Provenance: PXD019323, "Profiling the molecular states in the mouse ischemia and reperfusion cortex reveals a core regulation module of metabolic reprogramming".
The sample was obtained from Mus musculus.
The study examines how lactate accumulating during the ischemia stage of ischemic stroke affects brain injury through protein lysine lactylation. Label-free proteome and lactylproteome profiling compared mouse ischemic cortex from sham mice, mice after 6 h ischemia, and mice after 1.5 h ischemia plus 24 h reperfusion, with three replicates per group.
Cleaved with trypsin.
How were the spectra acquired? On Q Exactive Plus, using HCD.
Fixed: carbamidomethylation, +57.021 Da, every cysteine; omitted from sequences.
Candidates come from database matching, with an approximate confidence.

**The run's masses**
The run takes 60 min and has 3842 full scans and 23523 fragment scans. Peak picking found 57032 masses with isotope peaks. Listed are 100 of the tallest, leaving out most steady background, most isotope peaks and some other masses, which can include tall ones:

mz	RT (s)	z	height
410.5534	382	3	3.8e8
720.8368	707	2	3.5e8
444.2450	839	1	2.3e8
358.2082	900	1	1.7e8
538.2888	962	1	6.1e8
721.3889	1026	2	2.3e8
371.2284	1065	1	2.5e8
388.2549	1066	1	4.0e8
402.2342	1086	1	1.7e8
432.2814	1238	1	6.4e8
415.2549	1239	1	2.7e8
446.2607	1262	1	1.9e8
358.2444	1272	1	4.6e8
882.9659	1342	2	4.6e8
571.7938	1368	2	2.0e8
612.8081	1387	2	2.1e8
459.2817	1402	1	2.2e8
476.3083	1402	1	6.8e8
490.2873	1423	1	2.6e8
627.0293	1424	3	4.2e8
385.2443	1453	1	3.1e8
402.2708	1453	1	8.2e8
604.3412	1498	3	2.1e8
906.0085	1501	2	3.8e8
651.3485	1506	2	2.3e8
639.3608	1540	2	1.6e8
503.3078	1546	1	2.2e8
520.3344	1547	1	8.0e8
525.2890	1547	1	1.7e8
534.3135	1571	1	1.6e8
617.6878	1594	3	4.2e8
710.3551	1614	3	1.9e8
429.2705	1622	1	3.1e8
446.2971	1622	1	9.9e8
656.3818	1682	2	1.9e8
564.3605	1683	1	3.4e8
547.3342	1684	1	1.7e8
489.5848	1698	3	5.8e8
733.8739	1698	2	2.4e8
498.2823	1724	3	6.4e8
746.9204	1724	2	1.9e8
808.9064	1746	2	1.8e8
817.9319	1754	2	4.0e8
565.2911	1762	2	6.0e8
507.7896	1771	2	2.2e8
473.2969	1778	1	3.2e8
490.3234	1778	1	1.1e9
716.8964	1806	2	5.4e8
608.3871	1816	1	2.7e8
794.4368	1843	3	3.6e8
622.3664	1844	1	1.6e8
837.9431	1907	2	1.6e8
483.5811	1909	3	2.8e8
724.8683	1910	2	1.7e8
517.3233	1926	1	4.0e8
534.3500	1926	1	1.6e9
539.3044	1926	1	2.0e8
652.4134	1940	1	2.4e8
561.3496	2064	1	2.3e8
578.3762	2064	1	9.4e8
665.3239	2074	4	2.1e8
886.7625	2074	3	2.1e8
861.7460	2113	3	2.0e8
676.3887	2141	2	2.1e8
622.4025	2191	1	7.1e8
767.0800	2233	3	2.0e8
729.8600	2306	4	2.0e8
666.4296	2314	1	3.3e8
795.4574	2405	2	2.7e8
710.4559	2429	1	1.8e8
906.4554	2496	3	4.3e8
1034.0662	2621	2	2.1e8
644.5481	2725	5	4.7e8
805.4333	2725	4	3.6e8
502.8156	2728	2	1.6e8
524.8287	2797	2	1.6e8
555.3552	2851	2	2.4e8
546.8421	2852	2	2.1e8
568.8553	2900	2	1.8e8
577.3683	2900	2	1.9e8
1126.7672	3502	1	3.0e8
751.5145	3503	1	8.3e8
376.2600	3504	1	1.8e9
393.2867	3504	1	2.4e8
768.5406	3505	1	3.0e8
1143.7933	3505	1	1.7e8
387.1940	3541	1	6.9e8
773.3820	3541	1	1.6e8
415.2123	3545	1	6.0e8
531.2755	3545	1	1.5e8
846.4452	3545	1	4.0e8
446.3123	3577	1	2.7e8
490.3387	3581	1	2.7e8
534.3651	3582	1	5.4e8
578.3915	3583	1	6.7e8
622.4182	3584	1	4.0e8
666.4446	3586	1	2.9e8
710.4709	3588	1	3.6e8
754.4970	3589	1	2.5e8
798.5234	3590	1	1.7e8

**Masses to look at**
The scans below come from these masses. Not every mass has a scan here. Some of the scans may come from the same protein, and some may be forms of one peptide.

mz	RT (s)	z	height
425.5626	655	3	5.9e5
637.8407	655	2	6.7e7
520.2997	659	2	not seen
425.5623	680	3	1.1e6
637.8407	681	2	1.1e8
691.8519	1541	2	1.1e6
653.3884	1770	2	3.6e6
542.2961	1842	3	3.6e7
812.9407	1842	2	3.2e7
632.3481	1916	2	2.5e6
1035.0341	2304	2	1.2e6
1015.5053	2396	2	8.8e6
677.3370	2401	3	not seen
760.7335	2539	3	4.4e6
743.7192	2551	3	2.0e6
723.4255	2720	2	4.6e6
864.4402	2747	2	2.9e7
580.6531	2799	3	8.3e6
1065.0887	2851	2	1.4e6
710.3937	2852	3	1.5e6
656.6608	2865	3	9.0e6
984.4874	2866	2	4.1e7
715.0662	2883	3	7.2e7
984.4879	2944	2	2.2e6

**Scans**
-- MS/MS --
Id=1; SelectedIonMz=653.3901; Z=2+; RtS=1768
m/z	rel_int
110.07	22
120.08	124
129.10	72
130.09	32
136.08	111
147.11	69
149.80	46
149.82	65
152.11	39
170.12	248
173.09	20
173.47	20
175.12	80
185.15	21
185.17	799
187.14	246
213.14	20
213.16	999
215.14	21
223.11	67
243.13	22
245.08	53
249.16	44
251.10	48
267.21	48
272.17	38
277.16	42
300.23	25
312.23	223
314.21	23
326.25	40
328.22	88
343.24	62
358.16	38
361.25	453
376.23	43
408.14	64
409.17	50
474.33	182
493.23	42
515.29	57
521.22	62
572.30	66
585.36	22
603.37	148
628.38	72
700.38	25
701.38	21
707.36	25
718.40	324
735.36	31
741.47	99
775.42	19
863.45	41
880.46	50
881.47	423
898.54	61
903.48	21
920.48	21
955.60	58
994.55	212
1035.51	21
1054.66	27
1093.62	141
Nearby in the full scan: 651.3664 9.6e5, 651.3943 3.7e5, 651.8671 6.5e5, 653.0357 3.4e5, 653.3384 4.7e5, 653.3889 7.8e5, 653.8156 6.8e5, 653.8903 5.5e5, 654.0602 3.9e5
Candidates:
1. VLVLYDEIK[+86.0368]K [0.90]
From: ADP/ATP translocase 1 (Slc25a4, P48962) (or a close relative)
What each peak is:
* 129.10 = y1-H2O
* 130.09 = y1-NH3
* 136.08 = imm Y
* 147.11 = y1
* 185.17 = a2
* 213.16 = b2
* 215.14 = internal-EI-CO
* 243.13 = internal-EI
* 245.08 = internal-DE
* 249.16 = internal-LY-CO
* 277.16 = internal-LY
* 300.23 = internal-IK[+86.0368]-CO
* 312.23 = b3
* 326.25 = internal-LVL
* 328.22 = internal-IK[+86.0368]
* 343.24 = y2-H2O
* 358.16 = internal-DEI
* 361.25 = y2
* 376.23 = internal-VLY
* 408.14 = internal-YDE
* 474.33 = y3
* 521.22 = internal-LYDE
* 572.30 = internal-DEIK[+86.0368]
* 585.36 = y4-H2O
* 603.37 = y4
* 700.38 = y5-H2O
* 701.38 = y5-NH3
* 718.40 = y5
* 863.45 = y6-H2O
* 881.47 = y6
* 994.55 = y7
* 1093.62 = y8

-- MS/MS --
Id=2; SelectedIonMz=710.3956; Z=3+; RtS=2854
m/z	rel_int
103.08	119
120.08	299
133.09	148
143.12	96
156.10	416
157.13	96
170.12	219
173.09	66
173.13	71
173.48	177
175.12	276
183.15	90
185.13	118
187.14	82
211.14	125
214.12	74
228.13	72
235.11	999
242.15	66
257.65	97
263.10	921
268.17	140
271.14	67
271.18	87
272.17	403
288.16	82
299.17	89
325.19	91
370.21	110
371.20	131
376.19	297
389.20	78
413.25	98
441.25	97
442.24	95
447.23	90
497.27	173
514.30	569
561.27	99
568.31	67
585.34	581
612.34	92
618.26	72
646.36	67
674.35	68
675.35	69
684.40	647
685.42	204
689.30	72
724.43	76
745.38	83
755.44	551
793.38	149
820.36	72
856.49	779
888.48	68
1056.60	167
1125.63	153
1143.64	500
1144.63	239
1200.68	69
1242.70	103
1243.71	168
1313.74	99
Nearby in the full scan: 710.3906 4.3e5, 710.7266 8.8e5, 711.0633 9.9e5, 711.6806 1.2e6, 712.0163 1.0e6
Candidates:
1. DFLAGGIAAAVSK[+72.0211]TAVAPIER [0.90]
From: ADP/ATP translocase 1 (Slc25a4, P48962)
What each peak is:
* 120.08 = imm F
* 157.13 = internal-LA-CO
* 173.09 = internal-TA
* 175.12 = y1
* 183.15 = internal-PI-CO
* 185.13 = internal-LA
* 211.14 = internal-PI
* 214.12 = internal-AAA
* 228.13 = internal-GGI
* 235.11 = a2
* 242.15 = internal-LAG
* 257.65 = y4 2+
* 263.10 = b2
* 268.17 = internal-VAP
* 288.16 = internal-SK[+72.0211]
* 299.17 = internal-LAGG
* 371.20 = internal-SK[+72.0211]T-H2O
* 376.19 = b3
* 389.20 = internal-SK[+72.0211]T
* 447.23 = b4
* 497.27 = y4-NH3
* 514.30 = y4
* 561.27 = b6
* 568.31 = y5-NH3
* 585.34 = y5
* 646.36 = a7
* 674.35 = b7
* 684.40 = y6
* 745.38 = b8
* 755.44 = y7
* 856.49 = y8
* 1056.60 = y9
* 1125.63 = y10-H2O
* 1143.64 = y10
* 1242.70 = y11
* 1313.74 = y12

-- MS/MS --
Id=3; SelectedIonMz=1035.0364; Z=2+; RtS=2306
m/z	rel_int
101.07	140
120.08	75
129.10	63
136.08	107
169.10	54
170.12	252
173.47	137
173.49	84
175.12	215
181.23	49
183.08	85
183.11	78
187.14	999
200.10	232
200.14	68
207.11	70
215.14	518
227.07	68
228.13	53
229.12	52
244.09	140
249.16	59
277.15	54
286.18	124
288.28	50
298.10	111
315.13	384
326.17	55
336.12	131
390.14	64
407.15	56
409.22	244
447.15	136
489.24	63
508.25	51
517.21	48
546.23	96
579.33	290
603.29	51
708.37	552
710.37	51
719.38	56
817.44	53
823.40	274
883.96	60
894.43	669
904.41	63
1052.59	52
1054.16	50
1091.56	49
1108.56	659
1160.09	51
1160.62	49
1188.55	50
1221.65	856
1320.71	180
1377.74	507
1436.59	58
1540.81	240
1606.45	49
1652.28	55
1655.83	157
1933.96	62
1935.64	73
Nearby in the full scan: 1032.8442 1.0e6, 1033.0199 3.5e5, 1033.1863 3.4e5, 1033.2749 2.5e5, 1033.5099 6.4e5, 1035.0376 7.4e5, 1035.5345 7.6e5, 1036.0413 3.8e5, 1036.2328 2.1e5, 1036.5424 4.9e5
Candidates:
1. TIAQDYGVLK[+86.0368]ADEGISFR [0.90]
From: Peroxiredoxin-1 (Prdx1, P35700)
What each peak is:
* 101.07 = imm Q
* 120.08 = imm F
* 136.08 = imm Y
* 175.12 = y1
* 187.14 = a2
* 200.10 = internal-AQ
* 215.14 = b2
* 244.09 = internal-QD
* 286.18 = b3
* 315.13 = internal-AQD
* 336.12 = internal-DYG
* 409.22 = y3
* 579.33 = y5
* 708.37 = y6
* 823.40 = y7
* 894.43 = y8
* 1108.56 = y9
* 1221.65 = y10
* 1320.71 = y11
* 1377.74 = y12
* 1540.81 = y13
* 1655.83 = y14

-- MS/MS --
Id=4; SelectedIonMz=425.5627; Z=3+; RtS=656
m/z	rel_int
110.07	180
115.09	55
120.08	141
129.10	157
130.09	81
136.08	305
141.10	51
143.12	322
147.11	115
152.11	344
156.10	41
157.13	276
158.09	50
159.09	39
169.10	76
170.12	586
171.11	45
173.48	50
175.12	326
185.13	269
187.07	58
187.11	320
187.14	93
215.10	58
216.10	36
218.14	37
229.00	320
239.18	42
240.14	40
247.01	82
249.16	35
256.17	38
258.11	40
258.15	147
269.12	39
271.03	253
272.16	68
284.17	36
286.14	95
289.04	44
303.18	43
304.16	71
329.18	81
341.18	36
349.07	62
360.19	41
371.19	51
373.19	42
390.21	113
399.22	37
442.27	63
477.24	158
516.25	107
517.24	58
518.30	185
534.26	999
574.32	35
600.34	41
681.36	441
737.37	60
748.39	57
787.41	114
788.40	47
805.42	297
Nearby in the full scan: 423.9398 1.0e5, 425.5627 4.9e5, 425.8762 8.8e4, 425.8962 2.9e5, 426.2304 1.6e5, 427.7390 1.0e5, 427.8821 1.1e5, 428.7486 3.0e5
Candidates:
1. LAADVGK[+86.0368]GSSQR [0.90]
From: ADP/ATP translocase 1 (Slc25a4, P48962)
What each peak is:
* 157.13 = a2
* 158.09 = y1-NH3
* 175.12 = y1
* 185.13 = b2
* 256.17 = b3
* 258.11 = internal-AAD
* 303.18 = y2
* 329.18 = internal-GK[+86.0368]G
* 371.19 = b4
* 373.19 = y3-NH3
* 390.21 = y3
* 477.24 = y4
* 516.25 = y5-H2O
* 517.24 = y5-NH3
* 534.26 = y5
* 748.39 = y6
* 787.41 = y7-H2O
* 788.40 = y7-NH3
* 805.42 = y7

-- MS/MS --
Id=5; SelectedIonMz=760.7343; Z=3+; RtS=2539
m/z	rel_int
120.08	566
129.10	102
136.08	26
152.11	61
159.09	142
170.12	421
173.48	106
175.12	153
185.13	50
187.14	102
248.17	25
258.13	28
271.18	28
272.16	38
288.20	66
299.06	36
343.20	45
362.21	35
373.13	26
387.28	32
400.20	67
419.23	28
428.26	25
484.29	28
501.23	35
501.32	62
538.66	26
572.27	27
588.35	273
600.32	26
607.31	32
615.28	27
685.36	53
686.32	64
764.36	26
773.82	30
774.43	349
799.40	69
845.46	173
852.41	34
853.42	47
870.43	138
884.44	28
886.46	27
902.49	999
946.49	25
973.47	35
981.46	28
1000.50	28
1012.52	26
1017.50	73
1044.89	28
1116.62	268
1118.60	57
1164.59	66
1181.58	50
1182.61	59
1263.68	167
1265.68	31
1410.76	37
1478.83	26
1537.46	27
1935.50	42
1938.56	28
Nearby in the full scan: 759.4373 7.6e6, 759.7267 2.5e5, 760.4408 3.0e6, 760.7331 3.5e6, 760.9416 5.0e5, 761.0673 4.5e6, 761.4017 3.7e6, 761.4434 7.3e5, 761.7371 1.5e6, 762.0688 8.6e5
Candidates:
1. IAKDEGANAFFK[+86.0368]GAWSNVLR [0.90]
From: ADP/ATP translocase 1 (Slc25a4, P48962)
What each peak is:
* 120.08 = imm F
* 159.09 = imm W
* 175.12 = y1
* 185.13 = b2
* 271.18 = y2-NH3
* 272.16 = internal-K[+86.0368]G
* 288.20 = y2
* 343.20 = internal-K[+86.0368]GA
* 362.21 = internal-FK[+86.0368]
* 373.13 = internal-DEGA
* 387.28 = y3
* 400.20 = b8 2+
* 419.23 = internal-FK[+86.0368]G
* 428.26 = b4
* 484.29 = y4-NH3
* 501.32 = y4
* 588.35 = y5
* 685.36 = b7
* 774.43 = y6
* 799.40 = b8
* 845.46 = y7
* 852.41 = b9-H2O
* 853.42 = b9-NH3
* 870.43 = b9
* 902.49 = y8
* 1017.50 = b10
* 1116.62 = y9
* 1164.59 = b11
* 1263.68 = y10
* 1410.76 = y11

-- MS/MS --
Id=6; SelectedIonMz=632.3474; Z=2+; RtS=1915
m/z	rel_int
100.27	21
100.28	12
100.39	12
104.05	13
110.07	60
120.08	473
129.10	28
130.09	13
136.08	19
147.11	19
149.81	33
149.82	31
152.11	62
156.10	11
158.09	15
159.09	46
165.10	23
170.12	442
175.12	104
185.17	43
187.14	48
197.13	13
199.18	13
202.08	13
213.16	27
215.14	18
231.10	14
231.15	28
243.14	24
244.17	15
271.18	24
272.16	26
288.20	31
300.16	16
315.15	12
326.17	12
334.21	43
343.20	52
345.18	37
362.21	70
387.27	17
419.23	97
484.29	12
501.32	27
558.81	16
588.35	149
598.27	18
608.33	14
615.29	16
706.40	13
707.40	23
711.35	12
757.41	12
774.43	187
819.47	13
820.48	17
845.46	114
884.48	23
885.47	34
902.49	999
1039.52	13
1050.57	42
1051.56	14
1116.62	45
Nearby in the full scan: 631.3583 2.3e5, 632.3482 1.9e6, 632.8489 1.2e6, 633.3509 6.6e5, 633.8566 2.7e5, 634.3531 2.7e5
Relative to scan 5, this peptide measures about 1016.50 Da lighter. The peaks in common include that scan's y2, y3, y4, y5, y6, y7, y8 and y9.
Candidates:
1. FK[+86.0368]GAWSNVLR [0.90]
From: ADP/ATP translocase 1 (Slc25a4, P48962) (or a close relative)
What each peak is:
* 120.08 = imm F
* 158.09 = y1-NH3
* 159.09 = imm W
* 175.12 = y1
* 185.17 = internal-VL-CO
* 202.08 = internal-SN
* 213.16 = internal-VL
* 244.17 = internal-K[+86.0368]G-CO
* 271.18 = y2-NH3
* 272.16 = internal-K[+86.0368]G
* 288.20 = y2
* 315.15 = internal-GAW
* 334.21 = a2
* 343.20 = internal-K[+86.0368]GA
* 345.18 = b2-NH3
* 362.21 = b2
* 387.27 = y3
* 419.23 = b3
* 484.29 = y4-NH3
* 501.32 = y4
* 558.81 = y9 2+
* 588.35 = y5
* 774.43 = y6
* 845.46 = y7
* 884.48 = y8-H2O
* 885.47 = y8-NH3
* 902.49 = y8
* 1116.62 = y9

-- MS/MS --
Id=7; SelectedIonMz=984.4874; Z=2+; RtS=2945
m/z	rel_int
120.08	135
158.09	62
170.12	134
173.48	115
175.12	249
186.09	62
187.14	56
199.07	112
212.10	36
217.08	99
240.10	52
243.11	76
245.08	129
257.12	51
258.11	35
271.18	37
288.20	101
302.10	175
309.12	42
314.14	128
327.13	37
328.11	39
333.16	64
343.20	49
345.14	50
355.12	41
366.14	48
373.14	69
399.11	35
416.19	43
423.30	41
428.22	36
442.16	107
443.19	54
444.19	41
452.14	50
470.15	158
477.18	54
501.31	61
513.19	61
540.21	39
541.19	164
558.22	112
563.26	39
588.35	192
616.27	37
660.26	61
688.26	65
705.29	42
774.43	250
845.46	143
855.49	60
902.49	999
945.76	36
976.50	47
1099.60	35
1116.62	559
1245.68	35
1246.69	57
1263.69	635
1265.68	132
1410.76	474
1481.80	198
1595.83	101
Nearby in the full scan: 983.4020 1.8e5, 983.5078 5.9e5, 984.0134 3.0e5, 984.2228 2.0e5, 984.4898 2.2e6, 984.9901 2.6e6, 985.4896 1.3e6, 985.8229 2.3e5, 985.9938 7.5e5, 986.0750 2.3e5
Against scan 5, this peptide measures about 312.22 Da lighter. Recurring here: scan 5's y4, y5, y6, y7, y8, y9, y10 and y11. Moved by the same mass: that scan's b7 to 373.14 (b4 here), b9 to 558.22 (b6 here), b10 to 705.29 (b7 here).
Candidates:
1. DEGANAFFK[+86.0368]GAWSNVLR [0.90]
From: ADP/ATP translocase 1 (Slc25a4, P48962)
What each peak is:
* 120.08 = imm F
* 158.09 = y1-NH3
* 175.12 = y1
* 186.09 = internal-AN
* 217.08 = a2
* 240.10 = internal-EGA-H2O
* 243.11 = internal-GAN
* 245.08 = b2
* 257.12 = internal-ANA
* 258.11 = internal-EGA
* 271.18 = y2-NH3
* 288.20 = y2
* 302.10 = b3
* 333.16 = internal-NAF
* 343.20 = internal-K[+86.0368]GA
* 345.14 = a4
* 355.12 = b4-H2O
* 373.14 = b4
* 470.15 = b5-NH3
* 501.31 = y4
* 540.21 = b6-H2O
* 541.19 = b6-NH3
* 558.22 = b6
* 588.35 = y5
* 688.26 = b7-NH3
* 705.29 = b7
* 774.43 = y6
* 845.46 = y7
* 902.49 = y8
* 1099.60 = y9-NH3
* 1116.62 = y9
* 1245.68 = y10-H2O
* 1263.69 = y10
* 1410.76 = y11
* 1481.80 = y12
* 1595.83 = y13

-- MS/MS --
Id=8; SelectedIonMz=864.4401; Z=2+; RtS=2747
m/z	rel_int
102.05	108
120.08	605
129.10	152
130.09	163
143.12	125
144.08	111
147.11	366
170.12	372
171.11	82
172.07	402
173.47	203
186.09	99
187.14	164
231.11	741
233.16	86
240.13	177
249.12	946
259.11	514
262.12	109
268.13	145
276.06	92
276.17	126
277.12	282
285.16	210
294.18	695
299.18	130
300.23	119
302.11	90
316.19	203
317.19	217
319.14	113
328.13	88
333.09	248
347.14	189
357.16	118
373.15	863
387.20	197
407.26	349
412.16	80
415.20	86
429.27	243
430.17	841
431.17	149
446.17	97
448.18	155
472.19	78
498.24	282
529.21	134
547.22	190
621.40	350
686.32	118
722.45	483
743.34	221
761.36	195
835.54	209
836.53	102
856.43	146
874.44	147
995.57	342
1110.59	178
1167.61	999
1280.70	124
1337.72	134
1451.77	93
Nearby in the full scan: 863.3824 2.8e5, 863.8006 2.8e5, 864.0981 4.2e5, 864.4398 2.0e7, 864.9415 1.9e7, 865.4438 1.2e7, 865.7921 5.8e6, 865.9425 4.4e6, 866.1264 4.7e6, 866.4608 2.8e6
Candidates:
1. EFNGLGDCLTK[+86.0368]IFK [0.90]
From: ADP/ATP translocase 1 (Slc25a4, P48962)
What each peak is:
* 102.05 = a1
* 120.08 = imm F
* 129.10 = y1-H2O
* 130.09 = y1-NH3
* 143.12 = internal-GL-CO
* 144.08 = internal-NG-CO
* 147.11 = y1
* 171.11 = internal-GL
* 172.07 = internal-NG
* 249.12 = a2
* 259.11 = b2-H2O
* 262.12 = internal-FN
* 276.06 = internal-DC
* 276.17 = y2-H2O
* 277.12 = b2
* 285.16 = internal-NGL
* 294.18 = y2
* 316.19 = internal-TK[+86.0368]
* 319.14 = internal-FNG
* 333.09 = internal-GDC
* 373.15 = b3-H2O
* 407.26 = y3
* 429.27 = internal-LTK[+86.0368]
* 430.17 = b4-H2O
* 446.17 = internal-LGDC
* 448.18 = b4
* 621.40 = y4
* 722.45 = y5
* 835.54 = y6
* 995.57 = y7
* 1110.59 = y8
* 1167.61 = y9
* 1280.70 = y10
* 1337.72 = y11
* 1451.77 = y12

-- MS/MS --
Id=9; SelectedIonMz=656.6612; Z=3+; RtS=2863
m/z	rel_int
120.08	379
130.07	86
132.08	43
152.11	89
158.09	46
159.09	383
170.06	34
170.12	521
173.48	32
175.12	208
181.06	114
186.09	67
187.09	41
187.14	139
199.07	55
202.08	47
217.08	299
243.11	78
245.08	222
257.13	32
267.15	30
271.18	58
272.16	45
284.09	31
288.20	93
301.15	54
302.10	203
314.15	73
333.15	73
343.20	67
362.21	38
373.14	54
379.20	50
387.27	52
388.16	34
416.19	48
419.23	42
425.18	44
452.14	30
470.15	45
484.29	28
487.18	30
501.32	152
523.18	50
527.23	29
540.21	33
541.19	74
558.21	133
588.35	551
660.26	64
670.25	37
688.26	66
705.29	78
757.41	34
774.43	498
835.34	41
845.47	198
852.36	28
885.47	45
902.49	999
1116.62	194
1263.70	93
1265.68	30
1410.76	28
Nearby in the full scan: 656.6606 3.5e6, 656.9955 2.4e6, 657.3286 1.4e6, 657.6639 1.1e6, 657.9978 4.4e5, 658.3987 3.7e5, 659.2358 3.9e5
Same neutral mass as scan 7, in a different charge state. Shared peaks include that scan's y4, y5, y6, y7, y8, y9, y10 and y11.
Candidates:
1. DEGANAFFK[+86.0368]GAWSNVLR [0.90]
From: ADP/ATP translocase 1 (Slc25a4, P48962)
What each peak is:
* 120.08 = imm F
* 158.09 = y1-NH3
* 159.09 = imm W
* 175.12 = y1
* 186.09 = internal-AN
* 202.08 = internal-SN
* 217.08 = a2
* 243.11 = internal-GAN
* 245.08 = b2
* 257.13 = internal-ANA
* 271.18 = y2-NH3
* 284.09 = b3-H2O
* 288.20 = y2
* 301.15 = internal-SNV
* 302.10 = b3
* 314.15 = internal-GANA
* 333.15 = internal-NAF
* 343.20 = internal-K[+86.0368]GA
* 362.21 = internal-FK[+86.0368]
* 373.14 = b4
* 379.20 = y6-NH3 2+
* 387.27 = y3
* 388.16 = internal-WSN
* 419.23 = internal-FK[+86.0368]G
* 470.15 = b5-NH3
* 484.29 = y4-NH3
* 487.18 = b5
* 501.32 = y4
* 540.21 = b6-H2O
* 541.19 = b6-NH3
* 558.21 = b6
* 588.35 = y5
* 688.26 = b7-NH3
* 705.29 = b7
* 757.41 = y6-NH3
* 774.43 = y6
* 835.34 = b8-NH3
* 845.47 = y7
* 852.36 = b8
* 885.47 = y8-NH3
* 902.49 = y8
* 1116.62 = y9
* 1263.70 = y10
* 1410.76 = y11

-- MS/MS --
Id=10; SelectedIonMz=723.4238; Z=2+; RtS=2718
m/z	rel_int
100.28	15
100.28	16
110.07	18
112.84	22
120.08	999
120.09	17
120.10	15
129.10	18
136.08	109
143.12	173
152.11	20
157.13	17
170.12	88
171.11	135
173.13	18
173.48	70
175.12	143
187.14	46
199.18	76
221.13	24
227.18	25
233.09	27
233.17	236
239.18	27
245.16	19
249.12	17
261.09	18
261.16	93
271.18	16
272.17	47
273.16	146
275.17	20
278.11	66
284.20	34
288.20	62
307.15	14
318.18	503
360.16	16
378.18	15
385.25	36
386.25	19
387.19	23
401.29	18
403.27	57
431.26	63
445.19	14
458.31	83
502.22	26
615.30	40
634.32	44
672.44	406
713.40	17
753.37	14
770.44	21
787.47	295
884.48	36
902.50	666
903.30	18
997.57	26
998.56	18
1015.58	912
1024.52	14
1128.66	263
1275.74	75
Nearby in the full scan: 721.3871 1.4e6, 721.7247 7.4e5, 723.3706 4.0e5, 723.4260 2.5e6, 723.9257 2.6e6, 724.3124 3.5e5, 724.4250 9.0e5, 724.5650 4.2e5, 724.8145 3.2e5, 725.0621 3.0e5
Candidates:
1. GLFIIDDK[+86.0368]GILR [0.90]
From: Peroxiredoxin-1 (Prdx1, P35700)
What each peak is:
* 120.08 = imm F
* 143.12 = a2
* 171.11 = b2
* 175.12 = y1
* 199.18 = internal-II-CO
* 227.18 = internal-II
* 233.17 = internal-LF-CO
* 261.16 = internal-LF
* 271.18 = y2-NH3
* 284.20 = internal-GIL
* 288.20 = y2
* 318.18 = b3
* 385.25 = internal-K[+86.0368]GI
* 387.19 = internal-DK[+86.0368]G
* 401.29 = y3
* 403.27 = a4
* 431.26 = b4
* 445.19 = internal-DDK[+86.0368]
* 458.31 = y4
* 502.22 = internal-DDK[+86.0368]G
* 672.44 = y5
* 770.44 = y6-NH3
* 787.47 = y6
* 884.48 = y7-H2O
* 902.50 = y7
* 997.57 = y8-H2O
* 998.56 = y8-NH3
* 1015.58 = y8
* 1128.66 = y9
* 1275.74 = y10

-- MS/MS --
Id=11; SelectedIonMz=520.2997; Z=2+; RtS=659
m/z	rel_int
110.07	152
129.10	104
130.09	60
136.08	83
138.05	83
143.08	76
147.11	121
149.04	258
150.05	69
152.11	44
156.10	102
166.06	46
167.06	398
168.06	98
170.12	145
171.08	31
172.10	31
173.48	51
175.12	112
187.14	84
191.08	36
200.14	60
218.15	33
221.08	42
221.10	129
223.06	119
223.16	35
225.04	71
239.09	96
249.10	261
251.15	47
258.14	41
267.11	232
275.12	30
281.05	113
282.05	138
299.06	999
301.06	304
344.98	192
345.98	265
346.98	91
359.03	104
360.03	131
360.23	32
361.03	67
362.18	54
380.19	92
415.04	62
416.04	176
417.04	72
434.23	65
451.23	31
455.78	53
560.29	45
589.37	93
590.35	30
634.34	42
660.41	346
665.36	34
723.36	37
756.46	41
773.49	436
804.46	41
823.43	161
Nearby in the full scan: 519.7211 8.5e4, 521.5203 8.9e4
Candidates:
1. EHLASK[+86.0368]IR [0.85]
From: Protein Niban 2 (Niban2, Q8R1F1)
What each peak is:
* 110.07 = imm H
* 175.12 = y1
* 249.10 = b2-H2O
* 267.11 = b2
* 362.18 = b3-H2O
* 380.19 = b3
* 451.23 = b4
* 455.78 = y7 2+
* 589.37 = y4
* 660.41 = y5
* 756.46 = y6-NH3
* 773.49 = y6

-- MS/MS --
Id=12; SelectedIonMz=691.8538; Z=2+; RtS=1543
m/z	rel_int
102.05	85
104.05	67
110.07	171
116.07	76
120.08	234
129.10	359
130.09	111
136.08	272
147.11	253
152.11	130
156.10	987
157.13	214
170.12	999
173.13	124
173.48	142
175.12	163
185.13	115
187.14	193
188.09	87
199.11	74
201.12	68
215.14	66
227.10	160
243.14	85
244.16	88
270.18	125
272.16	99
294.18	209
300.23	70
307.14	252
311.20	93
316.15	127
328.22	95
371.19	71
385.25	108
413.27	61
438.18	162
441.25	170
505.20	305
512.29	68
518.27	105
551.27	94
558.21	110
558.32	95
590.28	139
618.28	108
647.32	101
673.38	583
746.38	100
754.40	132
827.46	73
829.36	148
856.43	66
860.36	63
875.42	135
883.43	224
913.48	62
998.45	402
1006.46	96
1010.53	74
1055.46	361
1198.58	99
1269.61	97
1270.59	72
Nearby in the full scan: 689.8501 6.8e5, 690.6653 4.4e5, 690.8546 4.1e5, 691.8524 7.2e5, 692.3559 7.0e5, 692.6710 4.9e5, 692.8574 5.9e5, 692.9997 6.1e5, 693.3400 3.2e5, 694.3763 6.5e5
Candidates:
1. IAK[+72.0211]DEGANAFFK [0.90]
From: ADP/ATP translocase 1 (Slc25a4, P48962)
What each peak is:
* 102.05 = imm E
* 120.08 = imm F
* 129.10 = y1-H2O
* 130.09 = y1-NH3
* 147.11 = y1
* 157.13 = a2
* 185.13 = b2
* 294.18 = y2
* 385.25 = b3
* 441.25 = y3
* 512.29 = y4
* 754.40 = y7
* 883.43 = y8
* 998.45 = y9
* 1198.58 = y10
* 1269.61 = y11

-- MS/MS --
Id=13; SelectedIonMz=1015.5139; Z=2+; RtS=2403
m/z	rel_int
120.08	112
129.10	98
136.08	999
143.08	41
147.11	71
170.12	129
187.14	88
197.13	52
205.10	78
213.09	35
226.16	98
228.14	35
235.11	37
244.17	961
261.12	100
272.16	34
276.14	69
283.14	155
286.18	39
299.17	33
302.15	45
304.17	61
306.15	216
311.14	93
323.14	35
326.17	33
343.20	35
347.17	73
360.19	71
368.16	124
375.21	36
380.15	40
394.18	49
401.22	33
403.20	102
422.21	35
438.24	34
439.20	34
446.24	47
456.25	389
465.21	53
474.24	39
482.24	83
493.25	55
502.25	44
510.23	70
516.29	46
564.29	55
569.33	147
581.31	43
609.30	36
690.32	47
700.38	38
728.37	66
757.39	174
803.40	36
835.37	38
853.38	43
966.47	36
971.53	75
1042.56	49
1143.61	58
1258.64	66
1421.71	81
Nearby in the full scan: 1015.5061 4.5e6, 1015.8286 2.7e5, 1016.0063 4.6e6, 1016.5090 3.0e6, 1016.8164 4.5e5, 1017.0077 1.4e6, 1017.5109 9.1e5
Candidates:
1. AAYFGVYDTAK[+86.0368]GMLPDPK [0.90]
From: ADP/ATP translocase 1 (Slc25a4, P48962)
What each peak is:
* 120.08 = imm F
* 129.10 = y1-H2O
* 136.08 = imm Y
* 143.08 = b2
* 147.11 = y1
* 205.10 = internal-FG
* 213.09 = internal-PD
* 226.16 = y2-H2O
* 235.11 = internal-AY
* 244.17 = y2
* 272.16 = internal-K[+86.0368]G
* 283.14 = internal-YF-CO
* 286.18 = internal-AK[+86.0368]
* 302.15 = internal-GML
* 304.17 = internal-FGV
* 306.15 = b3
* 311.14 = internal-YF
* 326.17 = internal-LPD
* 343.20 = internal-AK[+86.0368]G
* 368.16 = internal-YFG
* 380.15 = internal-YDT
* 403.20 = internal-K[+86.0368]GM
* 438.24 = y4-H2O
* 439.20 = internal-AYFG
* 456.25 = y4
* 474.24 = internal-AK[+86.0368]GM
* 502.25 = internal-DTAK[+86.0368]
* 569.33 = y5
* 609.30 = b6
* 757.39 = y7
* 971.53 = y8
* 1042.56 = y9
* 1143.61 = y10
* 1258.64 = y11
* 1421.71 = y12

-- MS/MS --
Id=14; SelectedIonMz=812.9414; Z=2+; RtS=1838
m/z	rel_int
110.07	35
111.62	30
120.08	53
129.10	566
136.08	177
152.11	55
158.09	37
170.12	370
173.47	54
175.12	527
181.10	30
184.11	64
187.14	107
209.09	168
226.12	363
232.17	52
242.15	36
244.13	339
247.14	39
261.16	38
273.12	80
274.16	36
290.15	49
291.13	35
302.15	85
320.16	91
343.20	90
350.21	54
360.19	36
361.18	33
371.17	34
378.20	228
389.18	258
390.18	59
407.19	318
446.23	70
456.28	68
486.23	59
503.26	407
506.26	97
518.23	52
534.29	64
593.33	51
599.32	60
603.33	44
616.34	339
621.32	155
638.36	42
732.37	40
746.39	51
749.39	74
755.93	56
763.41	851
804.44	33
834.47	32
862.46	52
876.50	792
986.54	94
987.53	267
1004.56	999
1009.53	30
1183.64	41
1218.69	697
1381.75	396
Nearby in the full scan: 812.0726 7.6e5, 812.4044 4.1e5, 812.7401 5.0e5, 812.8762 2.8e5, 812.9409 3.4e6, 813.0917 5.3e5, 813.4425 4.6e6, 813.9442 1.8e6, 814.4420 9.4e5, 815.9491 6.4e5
Candidates:
1. DKYK[+86.0368]QIFLGGVDR [0.90]
From: ADP/ATP translocase 1 (Slc25a4, P48962)
What each peak is:
* 120.08 = imm F
* 136.08 = imm Y
* 158.09 = y1-NH3
* 175.12 = y1
* 226.12 = b2-H2O
* 242.15 = internal-QI
* 244.13 = b2
* 261.16 = internal-IF
* 273.12 = y2-NH3
* 290.15 = y2
* 343.20 = internal-K[+86.0368]Q
* 350.21 = internal-YK[+86.0368]-CO
* 378.20 = internal-YK[+86.0368]
* 389.18 = b3-H2O
* 407.19 = b3
* 446.23 = y4
* 456.28 = internal-K[+86.0368]QI
* 486.23 = y5-NH3
* 503.26 = y5
* 593.33 = a4
* 599.32 = y6-NH3
* 616.34 = y6
* 621.32 = b4
* 746.39 = y7-NH3
* 749.39 = b5
* 763.41 = y7
* 834.47 = a6
* 862.46 = b6
* 876.50 = y8
* 986.54 = y9-H2O
* 987.53 = y9-NH3
* 1004.56 = y9
* 1009.53 = b7
* 1218.69 = y10
* 1381.75 = y11

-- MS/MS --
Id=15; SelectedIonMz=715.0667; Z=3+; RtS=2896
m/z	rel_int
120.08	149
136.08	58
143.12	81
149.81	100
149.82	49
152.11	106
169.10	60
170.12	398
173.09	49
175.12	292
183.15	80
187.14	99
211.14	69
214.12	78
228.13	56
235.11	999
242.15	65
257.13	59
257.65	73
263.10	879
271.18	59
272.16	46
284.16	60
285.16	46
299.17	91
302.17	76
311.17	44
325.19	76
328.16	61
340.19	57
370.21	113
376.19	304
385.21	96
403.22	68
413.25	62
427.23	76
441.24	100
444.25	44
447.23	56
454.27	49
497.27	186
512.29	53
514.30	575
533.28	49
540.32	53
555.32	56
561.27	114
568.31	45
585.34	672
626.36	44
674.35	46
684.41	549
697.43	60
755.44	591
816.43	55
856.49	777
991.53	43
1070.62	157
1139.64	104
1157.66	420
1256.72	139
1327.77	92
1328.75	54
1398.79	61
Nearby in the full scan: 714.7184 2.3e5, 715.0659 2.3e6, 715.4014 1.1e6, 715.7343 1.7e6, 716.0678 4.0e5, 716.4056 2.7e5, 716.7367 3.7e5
Relative to scan 2, the neutral mass is about 14.01 Da heavier. Recurring here: that scan's b7, y1, y4, y4 2+, y5, y6, y7 and y8. Shifted by that mass: that scan's y9 to 1070.62, y10 to 1157.66, y11 to 1256.72, y12 to 1327.77.
Candidates:
1. DFLAGGIAAAVSK[+86.0368]TAVAPIER [0.90]
From: ADP/ATP translocase 1 (Slc25a4, P48962)
What each peak is:
* 120.08 = imm F
* 169.10 = internal-AP
* 173.09 = internal-TA
* 175.12 = y1
* 183.15 = internal-PI-CO
* 211.14 = internal-PI
* 214.12 = internal-AAA
* 228.13 = internal-GGI
* 235.11 = a2
* 242.15 = internal-LAG
* 257.65 = y4 2+
* 263.10 = b2
* 272.16 = internal-TAV
* 284.16 = internal-SK[+86.0368]-H2O
* 299.17 = internal-LAGG
* 302.17 = internal-SK[+86.0368]
* 340.19 = internal-PIE
* 376.19 = b3
* 385.21 = internal-SK[+86.0368]T-H2O
* 403.22 = internal-SK[+86.0368]T
* 447.23 = b4
* 497.27 = y4-NH3
* 514.30 = y4
* 533.28 = a6
* 561.27 = b6
* 568.31 = y5-NH3
* 585.34 = y5
* 674.35 = b7
* 684.41 = y6
* 755.44 = y7
* 816.43 = b9
* 856.49 = y8
* 1070.62 = y9
* 1139.64 = y10-H2O
* 1157.66 = y10
* 1256.72 = y11
* 1327.77 = y12
* 1398.79 = y13

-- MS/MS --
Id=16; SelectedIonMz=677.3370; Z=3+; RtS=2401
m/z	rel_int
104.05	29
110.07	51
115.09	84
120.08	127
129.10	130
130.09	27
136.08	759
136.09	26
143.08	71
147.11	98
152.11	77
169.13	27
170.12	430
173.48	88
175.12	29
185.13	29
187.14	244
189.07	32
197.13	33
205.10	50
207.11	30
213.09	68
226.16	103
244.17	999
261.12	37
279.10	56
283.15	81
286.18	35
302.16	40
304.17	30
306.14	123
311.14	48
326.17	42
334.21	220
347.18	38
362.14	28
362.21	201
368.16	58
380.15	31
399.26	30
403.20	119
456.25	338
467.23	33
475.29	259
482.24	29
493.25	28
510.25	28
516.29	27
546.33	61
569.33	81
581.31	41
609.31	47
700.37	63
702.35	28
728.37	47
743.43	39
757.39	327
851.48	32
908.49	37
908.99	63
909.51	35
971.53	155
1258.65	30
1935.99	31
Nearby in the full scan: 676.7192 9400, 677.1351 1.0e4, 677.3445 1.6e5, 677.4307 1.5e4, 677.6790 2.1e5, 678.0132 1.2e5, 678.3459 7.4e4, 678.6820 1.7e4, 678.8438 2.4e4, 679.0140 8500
The same neutral mass as scan 13, in a different charge state and at about the same time. Shared peaks include that scan's b3, b6, y1, y2, y4, y5, y7 and y8.
Candidates:
1. AAYFGVYDTAK[+86.0368]GMLPDPK [0.90]
From: ADP/ATP translocase 1 (Slc25a4, P48962)
What each peak is:
* 104.05 = imm M
* 115.09 = a2
* 120.08 = imm F
* 129.10 = y1-H2O
* 130.09 = y1-NH3
* 136.08 = imm Y
* 143.08 = b2
* 147.11 = y1
* 189.07 = internal-GM
* 205.10 = internal-FG
* 213.09 = internal-PD
* 226.16 = y2-H2O
* 244.17 = y2
* 279.10 = internal-YD
* 283.15 = internal-YF-CO
* 286.18 = internal-AK[+86.0368]
* 302.16 = internal-GML
* 304.17 = internal-FGV
* 306.14 = b3
* 311.14 = internal-YF
* 326.17 = internal-LPD
* 362.14 = internal-YDT-H2O
* 368.16 = internal-YFG
* 380.15 = internal-YDT
* 403.20 = internal-K[+86.0368]GM
* 456.25 = y4
* 467.23 = internal-YFGV
* 516.29 = internal-K[+86.0368]GML
* 569.33 = y5
* 581.31 = a6
* 609.31 = b6
* 700.37 = y6
* 702.35 = y12-H2O 2+
* 757.39 = y7
* 971.53 = y8

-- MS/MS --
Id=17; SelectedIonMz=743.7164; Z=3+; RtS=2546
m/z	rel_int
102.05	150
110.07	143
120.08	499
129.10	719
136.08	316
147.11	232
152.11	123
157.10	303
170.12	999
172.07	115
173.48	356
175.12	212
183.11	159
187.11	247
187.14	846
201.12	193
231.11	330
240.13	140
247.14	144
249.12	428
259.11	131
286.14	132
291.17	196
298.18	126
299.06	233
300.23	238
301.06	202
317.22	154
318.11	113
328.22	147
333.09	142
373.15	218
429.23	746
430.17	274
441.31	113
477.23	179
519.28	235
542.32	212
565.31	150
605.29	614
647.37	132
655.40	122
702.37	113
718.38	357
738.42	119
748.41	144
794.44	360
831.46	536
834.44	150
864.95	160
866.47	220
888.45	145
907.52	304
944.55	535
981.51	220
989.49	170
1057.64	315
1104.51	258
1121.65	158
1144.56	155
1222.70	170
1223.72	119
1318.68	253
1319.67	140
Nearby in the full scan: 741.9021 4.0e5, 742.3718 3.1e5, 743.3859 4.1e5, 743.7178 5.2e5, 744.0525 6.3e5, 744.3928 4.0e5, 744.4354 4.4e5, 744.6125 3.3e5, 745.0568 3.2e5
Candidates:
1. EFNGLGDCLTK[+86.0368]IFKSDGLK selected as M+1 [0.90]
From: ADP/ATP translocase 1 (Slc25a4, P48962)
What each peak is:
* 102.05 = a1
* 120.08 = imm F
* 129.10 = y1-H2O
* 147.11 = y1
* 249.12 = a2
* 259.11 = b2-H2O
* 286.14 = internal-LGD
* 317.22 = y3
* 333.09 = internal-GDC
* 373.15 = b3-H2O
* 430.17 = b4-H2O
* 519.28 = y5
* 647.37 = y6
* 748.41 = y12 2+
* 794.44 = y7
* 834.44 = y14 2+
* 907.52 = y8
* 1121.65 = y9
* 1222.70 = y10

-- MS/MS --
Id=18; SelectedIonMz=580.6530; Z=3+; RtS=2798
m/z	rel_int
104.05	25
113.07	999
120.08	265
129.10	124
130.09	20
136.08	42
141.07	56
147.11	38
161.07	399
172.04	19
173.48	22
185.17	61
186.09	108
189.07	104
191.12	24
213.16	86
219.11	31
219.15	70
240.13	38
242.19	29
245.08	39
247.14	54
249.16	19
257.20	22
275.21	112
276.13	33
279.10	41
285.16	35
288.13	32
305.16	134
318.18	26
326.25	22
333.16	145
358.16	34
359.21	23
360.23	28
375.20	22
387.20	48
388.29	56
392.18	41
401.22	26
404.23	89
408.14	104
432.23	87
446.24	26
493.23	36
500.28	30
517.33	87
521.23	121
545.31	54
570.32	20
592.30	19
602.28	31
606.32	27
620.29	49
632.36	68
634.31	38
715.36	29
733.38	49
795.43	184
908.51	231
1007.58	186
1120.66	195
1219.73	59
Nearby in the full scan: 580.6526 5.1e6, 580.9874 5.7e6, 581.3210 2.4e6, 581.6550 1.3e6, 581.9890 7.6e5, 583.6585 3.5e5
Relative to scan 1, the neutral mass is about 434.17 Da heavier. Shared peaks include that scan's y1. Shifted by that mass: scan 1's y2 to 795.43 (y6 here), y3 to 908.51 (y7 here).
Candidates:
1. GMGGAFVLVLYDEIKK [0.99]
From: ADP/ATP translocase 1 (Slc25a4, P48962) (or a close relative)
What each peak is:
* 104.05 = imm M
* 120.08 = imm F
* 129.10 = y1-H2O
* 130.09 = y1-NH3
* 136.08 = imm Y
* 147.11 = y1
* 161.07 = a2
* 185.17 = internal-VL-CO
* 186.09 = internal-GGA
* 189.07 = b2
* 191.12 = internal-AF-CO
* 213.16 = internal-VL
* 219.11 = internal-AF
* 219.15 = internal-FV-CO
* 242.19 = internal-IK
* 245.08 = internal-DE
* 247.14 = internal-FV
* 257.20 = y2-H2O
* 275.21 = y2
* 276.13 = internal-GAF
* 279.10 = internal-YD
* 318.18 = internal-AFV
* 326.25 = internal-LVL
* 333.16 = internal-GGAF
* 358.16 = internal-DEI
* 360.23 = internal-FVL
* 375.20 = internal-GAFV
* 388.29 = y3
* 392.18 = internal-LYD
* 408.14 = internal-YDE
* 521.23 = b6
* 592.30 = a7
* 602.28 = b7-H2O
* 620.29 = b7
* 632.36 = y5
* 715.36 = b8-H2O
* 733.38 = b8
* 795.43 = y6
* 908.51 = y7
* 1007.58 = y8
* 1120.66 = y9
* 1219.73 = y10

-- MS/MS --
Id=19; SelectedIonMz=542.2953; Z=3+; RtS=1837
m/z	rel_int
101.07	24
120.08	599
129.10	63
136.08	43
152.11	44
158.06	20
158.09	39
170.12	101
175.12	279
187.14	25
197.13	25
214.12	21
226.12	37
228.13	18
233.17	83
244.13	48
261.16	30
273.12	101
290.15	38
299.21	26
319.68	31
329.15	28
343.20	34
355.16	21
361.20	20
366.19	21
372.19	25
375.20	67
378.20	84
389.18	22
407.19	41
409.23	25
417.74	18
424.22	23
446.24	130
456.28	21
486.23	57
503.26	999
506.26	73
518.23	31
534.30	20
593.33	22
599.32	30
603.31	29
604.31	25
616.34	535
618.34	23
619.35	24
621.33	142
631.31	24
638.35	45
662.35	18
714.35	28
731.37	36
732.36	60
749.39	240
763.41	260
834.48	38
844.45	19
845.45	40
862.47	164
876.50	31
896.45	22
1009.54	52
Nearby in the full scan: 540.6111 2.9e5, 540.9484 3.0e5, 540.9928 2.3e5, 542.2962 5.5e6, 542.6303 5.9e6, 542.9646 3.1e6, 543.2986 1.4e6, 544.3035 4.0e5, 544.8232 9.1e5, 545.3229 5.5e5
Same neutral mass as scan 14, at another charge and at about the same time. Shared peaks include scan 14's b7, y1, y2, y4, y5, y6, y7 and y8.
Candidates:
1. DKYK[+86.0368]QIFLGGVDR [0.90]
From: ADP/ATP translocase 1 (Slc25a4, P48962)
What each peak is:
* 101.07 = imm Q
* 120.08 = imm F
* 136.08 = imm Y
* 158.09 = y1-NH3
* 175.12 = y1
* 214.12 = internal-GGV
* 226.12 = b2-H2O
* 228.13 = internal-LGG
* 233.17 = internal-IF-CO
* 244.13 = b2
* 261.16 = internal-IF
* 273.12 = y2-NH3
* 290.15 = y2
* 329.15 = internal-GGVD
* 343.20 = internal-K[+86.0368]Q
* 366.19 = b5-H2O 2+
* 372.19 = y3-NH3
* 375.20 = b5 2+
* 378.20 = internal-YK[+86.0368]
* 389.18 = b3-H2O
* 407.19 = b3
* 446.24 = y4
* 456.28 = internal-K[+86.0368]QI
* 486.23 = y5-NH3
* 503.26 = y5
* 506.26 = internal-YK[+86.0368]Q
* 593.33 = a4
* 599.32 = y6-NH3
* 603.31 = b4-H2O
* 604.31 = b4-NH3
* 616.34 = y6
* 619.35 = internal-YK[+86.0368]QI
* 621.33 = b4
* 731.37 = b5-H2O
* 732.36 = b5-NH3
* 749.39 = b5
* 763.41 = y7
* 834.48 = a6
* 844.45 = b6-H2O
* 845.45 = b6-NH3
* 862.47 = b6
* 876.50 = y8
* 1009.54 = b7

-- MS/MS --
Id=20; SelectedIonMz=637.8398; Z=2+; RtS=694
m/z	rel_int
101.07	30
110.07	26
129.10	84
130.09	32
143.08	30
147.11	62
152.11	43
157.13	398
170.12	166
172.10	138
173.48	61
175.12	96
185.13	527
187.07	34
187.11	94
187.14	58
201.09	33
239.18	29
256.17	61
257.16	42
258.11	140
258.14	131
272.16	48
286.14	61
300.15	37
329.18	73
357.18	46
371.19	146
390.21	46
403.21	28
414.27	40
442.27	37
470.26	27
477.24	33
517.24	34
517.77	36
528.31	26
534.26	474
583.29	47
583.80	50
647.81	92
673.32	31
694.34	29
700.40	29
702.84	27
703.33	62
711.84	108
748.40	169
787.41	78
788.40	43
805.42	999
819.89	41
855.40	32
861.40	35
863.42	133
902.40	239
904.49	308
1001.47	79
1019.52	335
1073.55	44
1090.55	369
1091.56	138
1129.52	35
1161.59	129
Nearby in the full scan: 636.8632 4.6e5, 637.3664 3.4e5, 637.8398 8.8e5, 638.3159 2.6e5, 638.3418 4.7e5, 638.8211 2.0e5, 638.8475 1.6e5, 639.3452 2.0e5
The same neutral mass as scan 4, in a different charge state. Shared peaks include scan 4's b3, b4, y1, y3, y4, y5, y6 and y7.
Candidates:
1. LAADVGK[+86.0368]GSSQR [0.90]
From: ADP/ATP translocase 1 (Slc25a4, P48962)
What each peak is:
* 101.07 = imm Q
* 143.08 = internal-AA
* 157.13 = a2
* 175.12 = y1
* 185.13 = b2
* 187.07 = internal-AD
* 256.17 = b3
* 272.16 = internal-GK[+86.0368]
* 286.14 = internal-ADV
* 329.18 = internal-GK[+86.0368]G
* 357.18 = internal-AADV
* 371.19 = b4
* 390.21 = y3
* 403.21 = y7 2+
* 442.27 = a5
* 470.26 = b5
* 477.24 = y4
* 517.24 = y5-NH3
* 534.26 = y5
* 748.40 = y6
* 787.41 = y7-H2O
* 788.40 = y7-NH3
* 805.42 = y7
* 904.49 = y8
* 1019.52 = y9
* 1090.55 = y10
* 1161.59 = y11

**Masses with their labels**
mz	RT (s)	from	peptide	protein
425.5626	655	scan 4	LAADVGK[+86.0368]GSSQR	Slc25a4
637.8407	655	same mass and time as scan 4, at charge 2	LAADVGK[+86.0368]GSSQR	Slc25a4
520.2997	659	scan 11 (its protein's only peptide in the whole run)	EHLASK[+86.0368]IR	Niban2 (rests on one peptide)
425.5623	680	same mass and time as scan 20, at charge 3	LAADVGK[+86.0368]GSSQR	Slc25a4
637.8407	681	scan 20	LAADVGK[+86.0368]GSSQR	Slc25a4
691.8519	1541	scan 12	IAK[+72.0211]DEGANAFFK	Slc25a4
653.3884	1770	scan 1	VLVLYDEIK[+86.0368]K	Slc25a4 (or a close relative)
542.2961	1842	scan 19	DKYK[+86.0368]QIFLGGVDR	Slc25a4
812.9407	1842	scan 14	DKYK[+86.0368]QIFLGGVDR	Slc25a4
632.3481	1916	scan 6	FK[+86.0368]GAWSNVLR	Slc25a4 (or a close relative)
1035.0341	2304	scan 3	TIAQDYGVLK[+86.0368]ADEGISFR	Prdx1
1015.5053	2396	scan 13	AAYFGVYDTAK[+86.0368]GMLPDPK	Slc25a4
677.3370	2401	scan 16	AAYFGVYDTAK[+86.0368]GMLPDPK	Slc25a4
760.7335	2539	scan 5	IAKDEGANAFFK[+86.0368]GAWSNVLR	Slc25a4
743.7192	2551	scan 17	EFNGLGDCLTK[+86.0368]IFKSDGLK selected as M+1	Slc25a4
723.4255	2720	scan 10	GLFIIDDK[+86.0368]GILR	Prdx1
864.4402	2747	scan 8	EFNGLGDCLTK[+86.0368]IFK	Slc25a4
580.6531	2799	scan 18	GMGGAFVLVLYDEIKK	Slc25a4 (or a close relative)
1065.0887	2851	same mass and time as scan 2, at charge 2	DFLAGGIAAAVSK[+72.0211]TAVAPIER	Slc25a4
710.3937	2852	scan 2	DFLAGGIAAAVSK[+72.0211]TAVAPIER	Slc25a4
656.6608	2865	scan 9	DEGANAFFK[+86.0368]GAWSNVLR	Slc25a4
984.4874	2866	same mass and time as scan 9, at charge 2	DEGANAFFK[+86.0368]GAWSNVLR	Slc25a4
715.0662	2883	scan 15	DFLAGGIAAAVSK[+86.0368]TAVAPIER	Slc25a4
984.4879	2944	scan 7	DEGANAFFK[+86.0368]GAWSNVLR	Slc25a4

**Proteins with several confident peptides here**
- Scans 1, 2, 4, 5, 6, 7, 8, 9, 12, 13, 14, 15, 16, 17, 18, 19 and 20: 12 peptides of ADP/ATP translocase 1 (Slc25a4, P48962). These scans cover residues 11-31, 93-105, 141-171, 189-206 and 261-296 of its 298 residues. 3 of the peptides could also come from a close relative.
- Scans 3 and 10: 2 peptides of Peroxiredoxin-1 (Prdx1, P35700). These scans cover residues 111-140 of its 199 residues.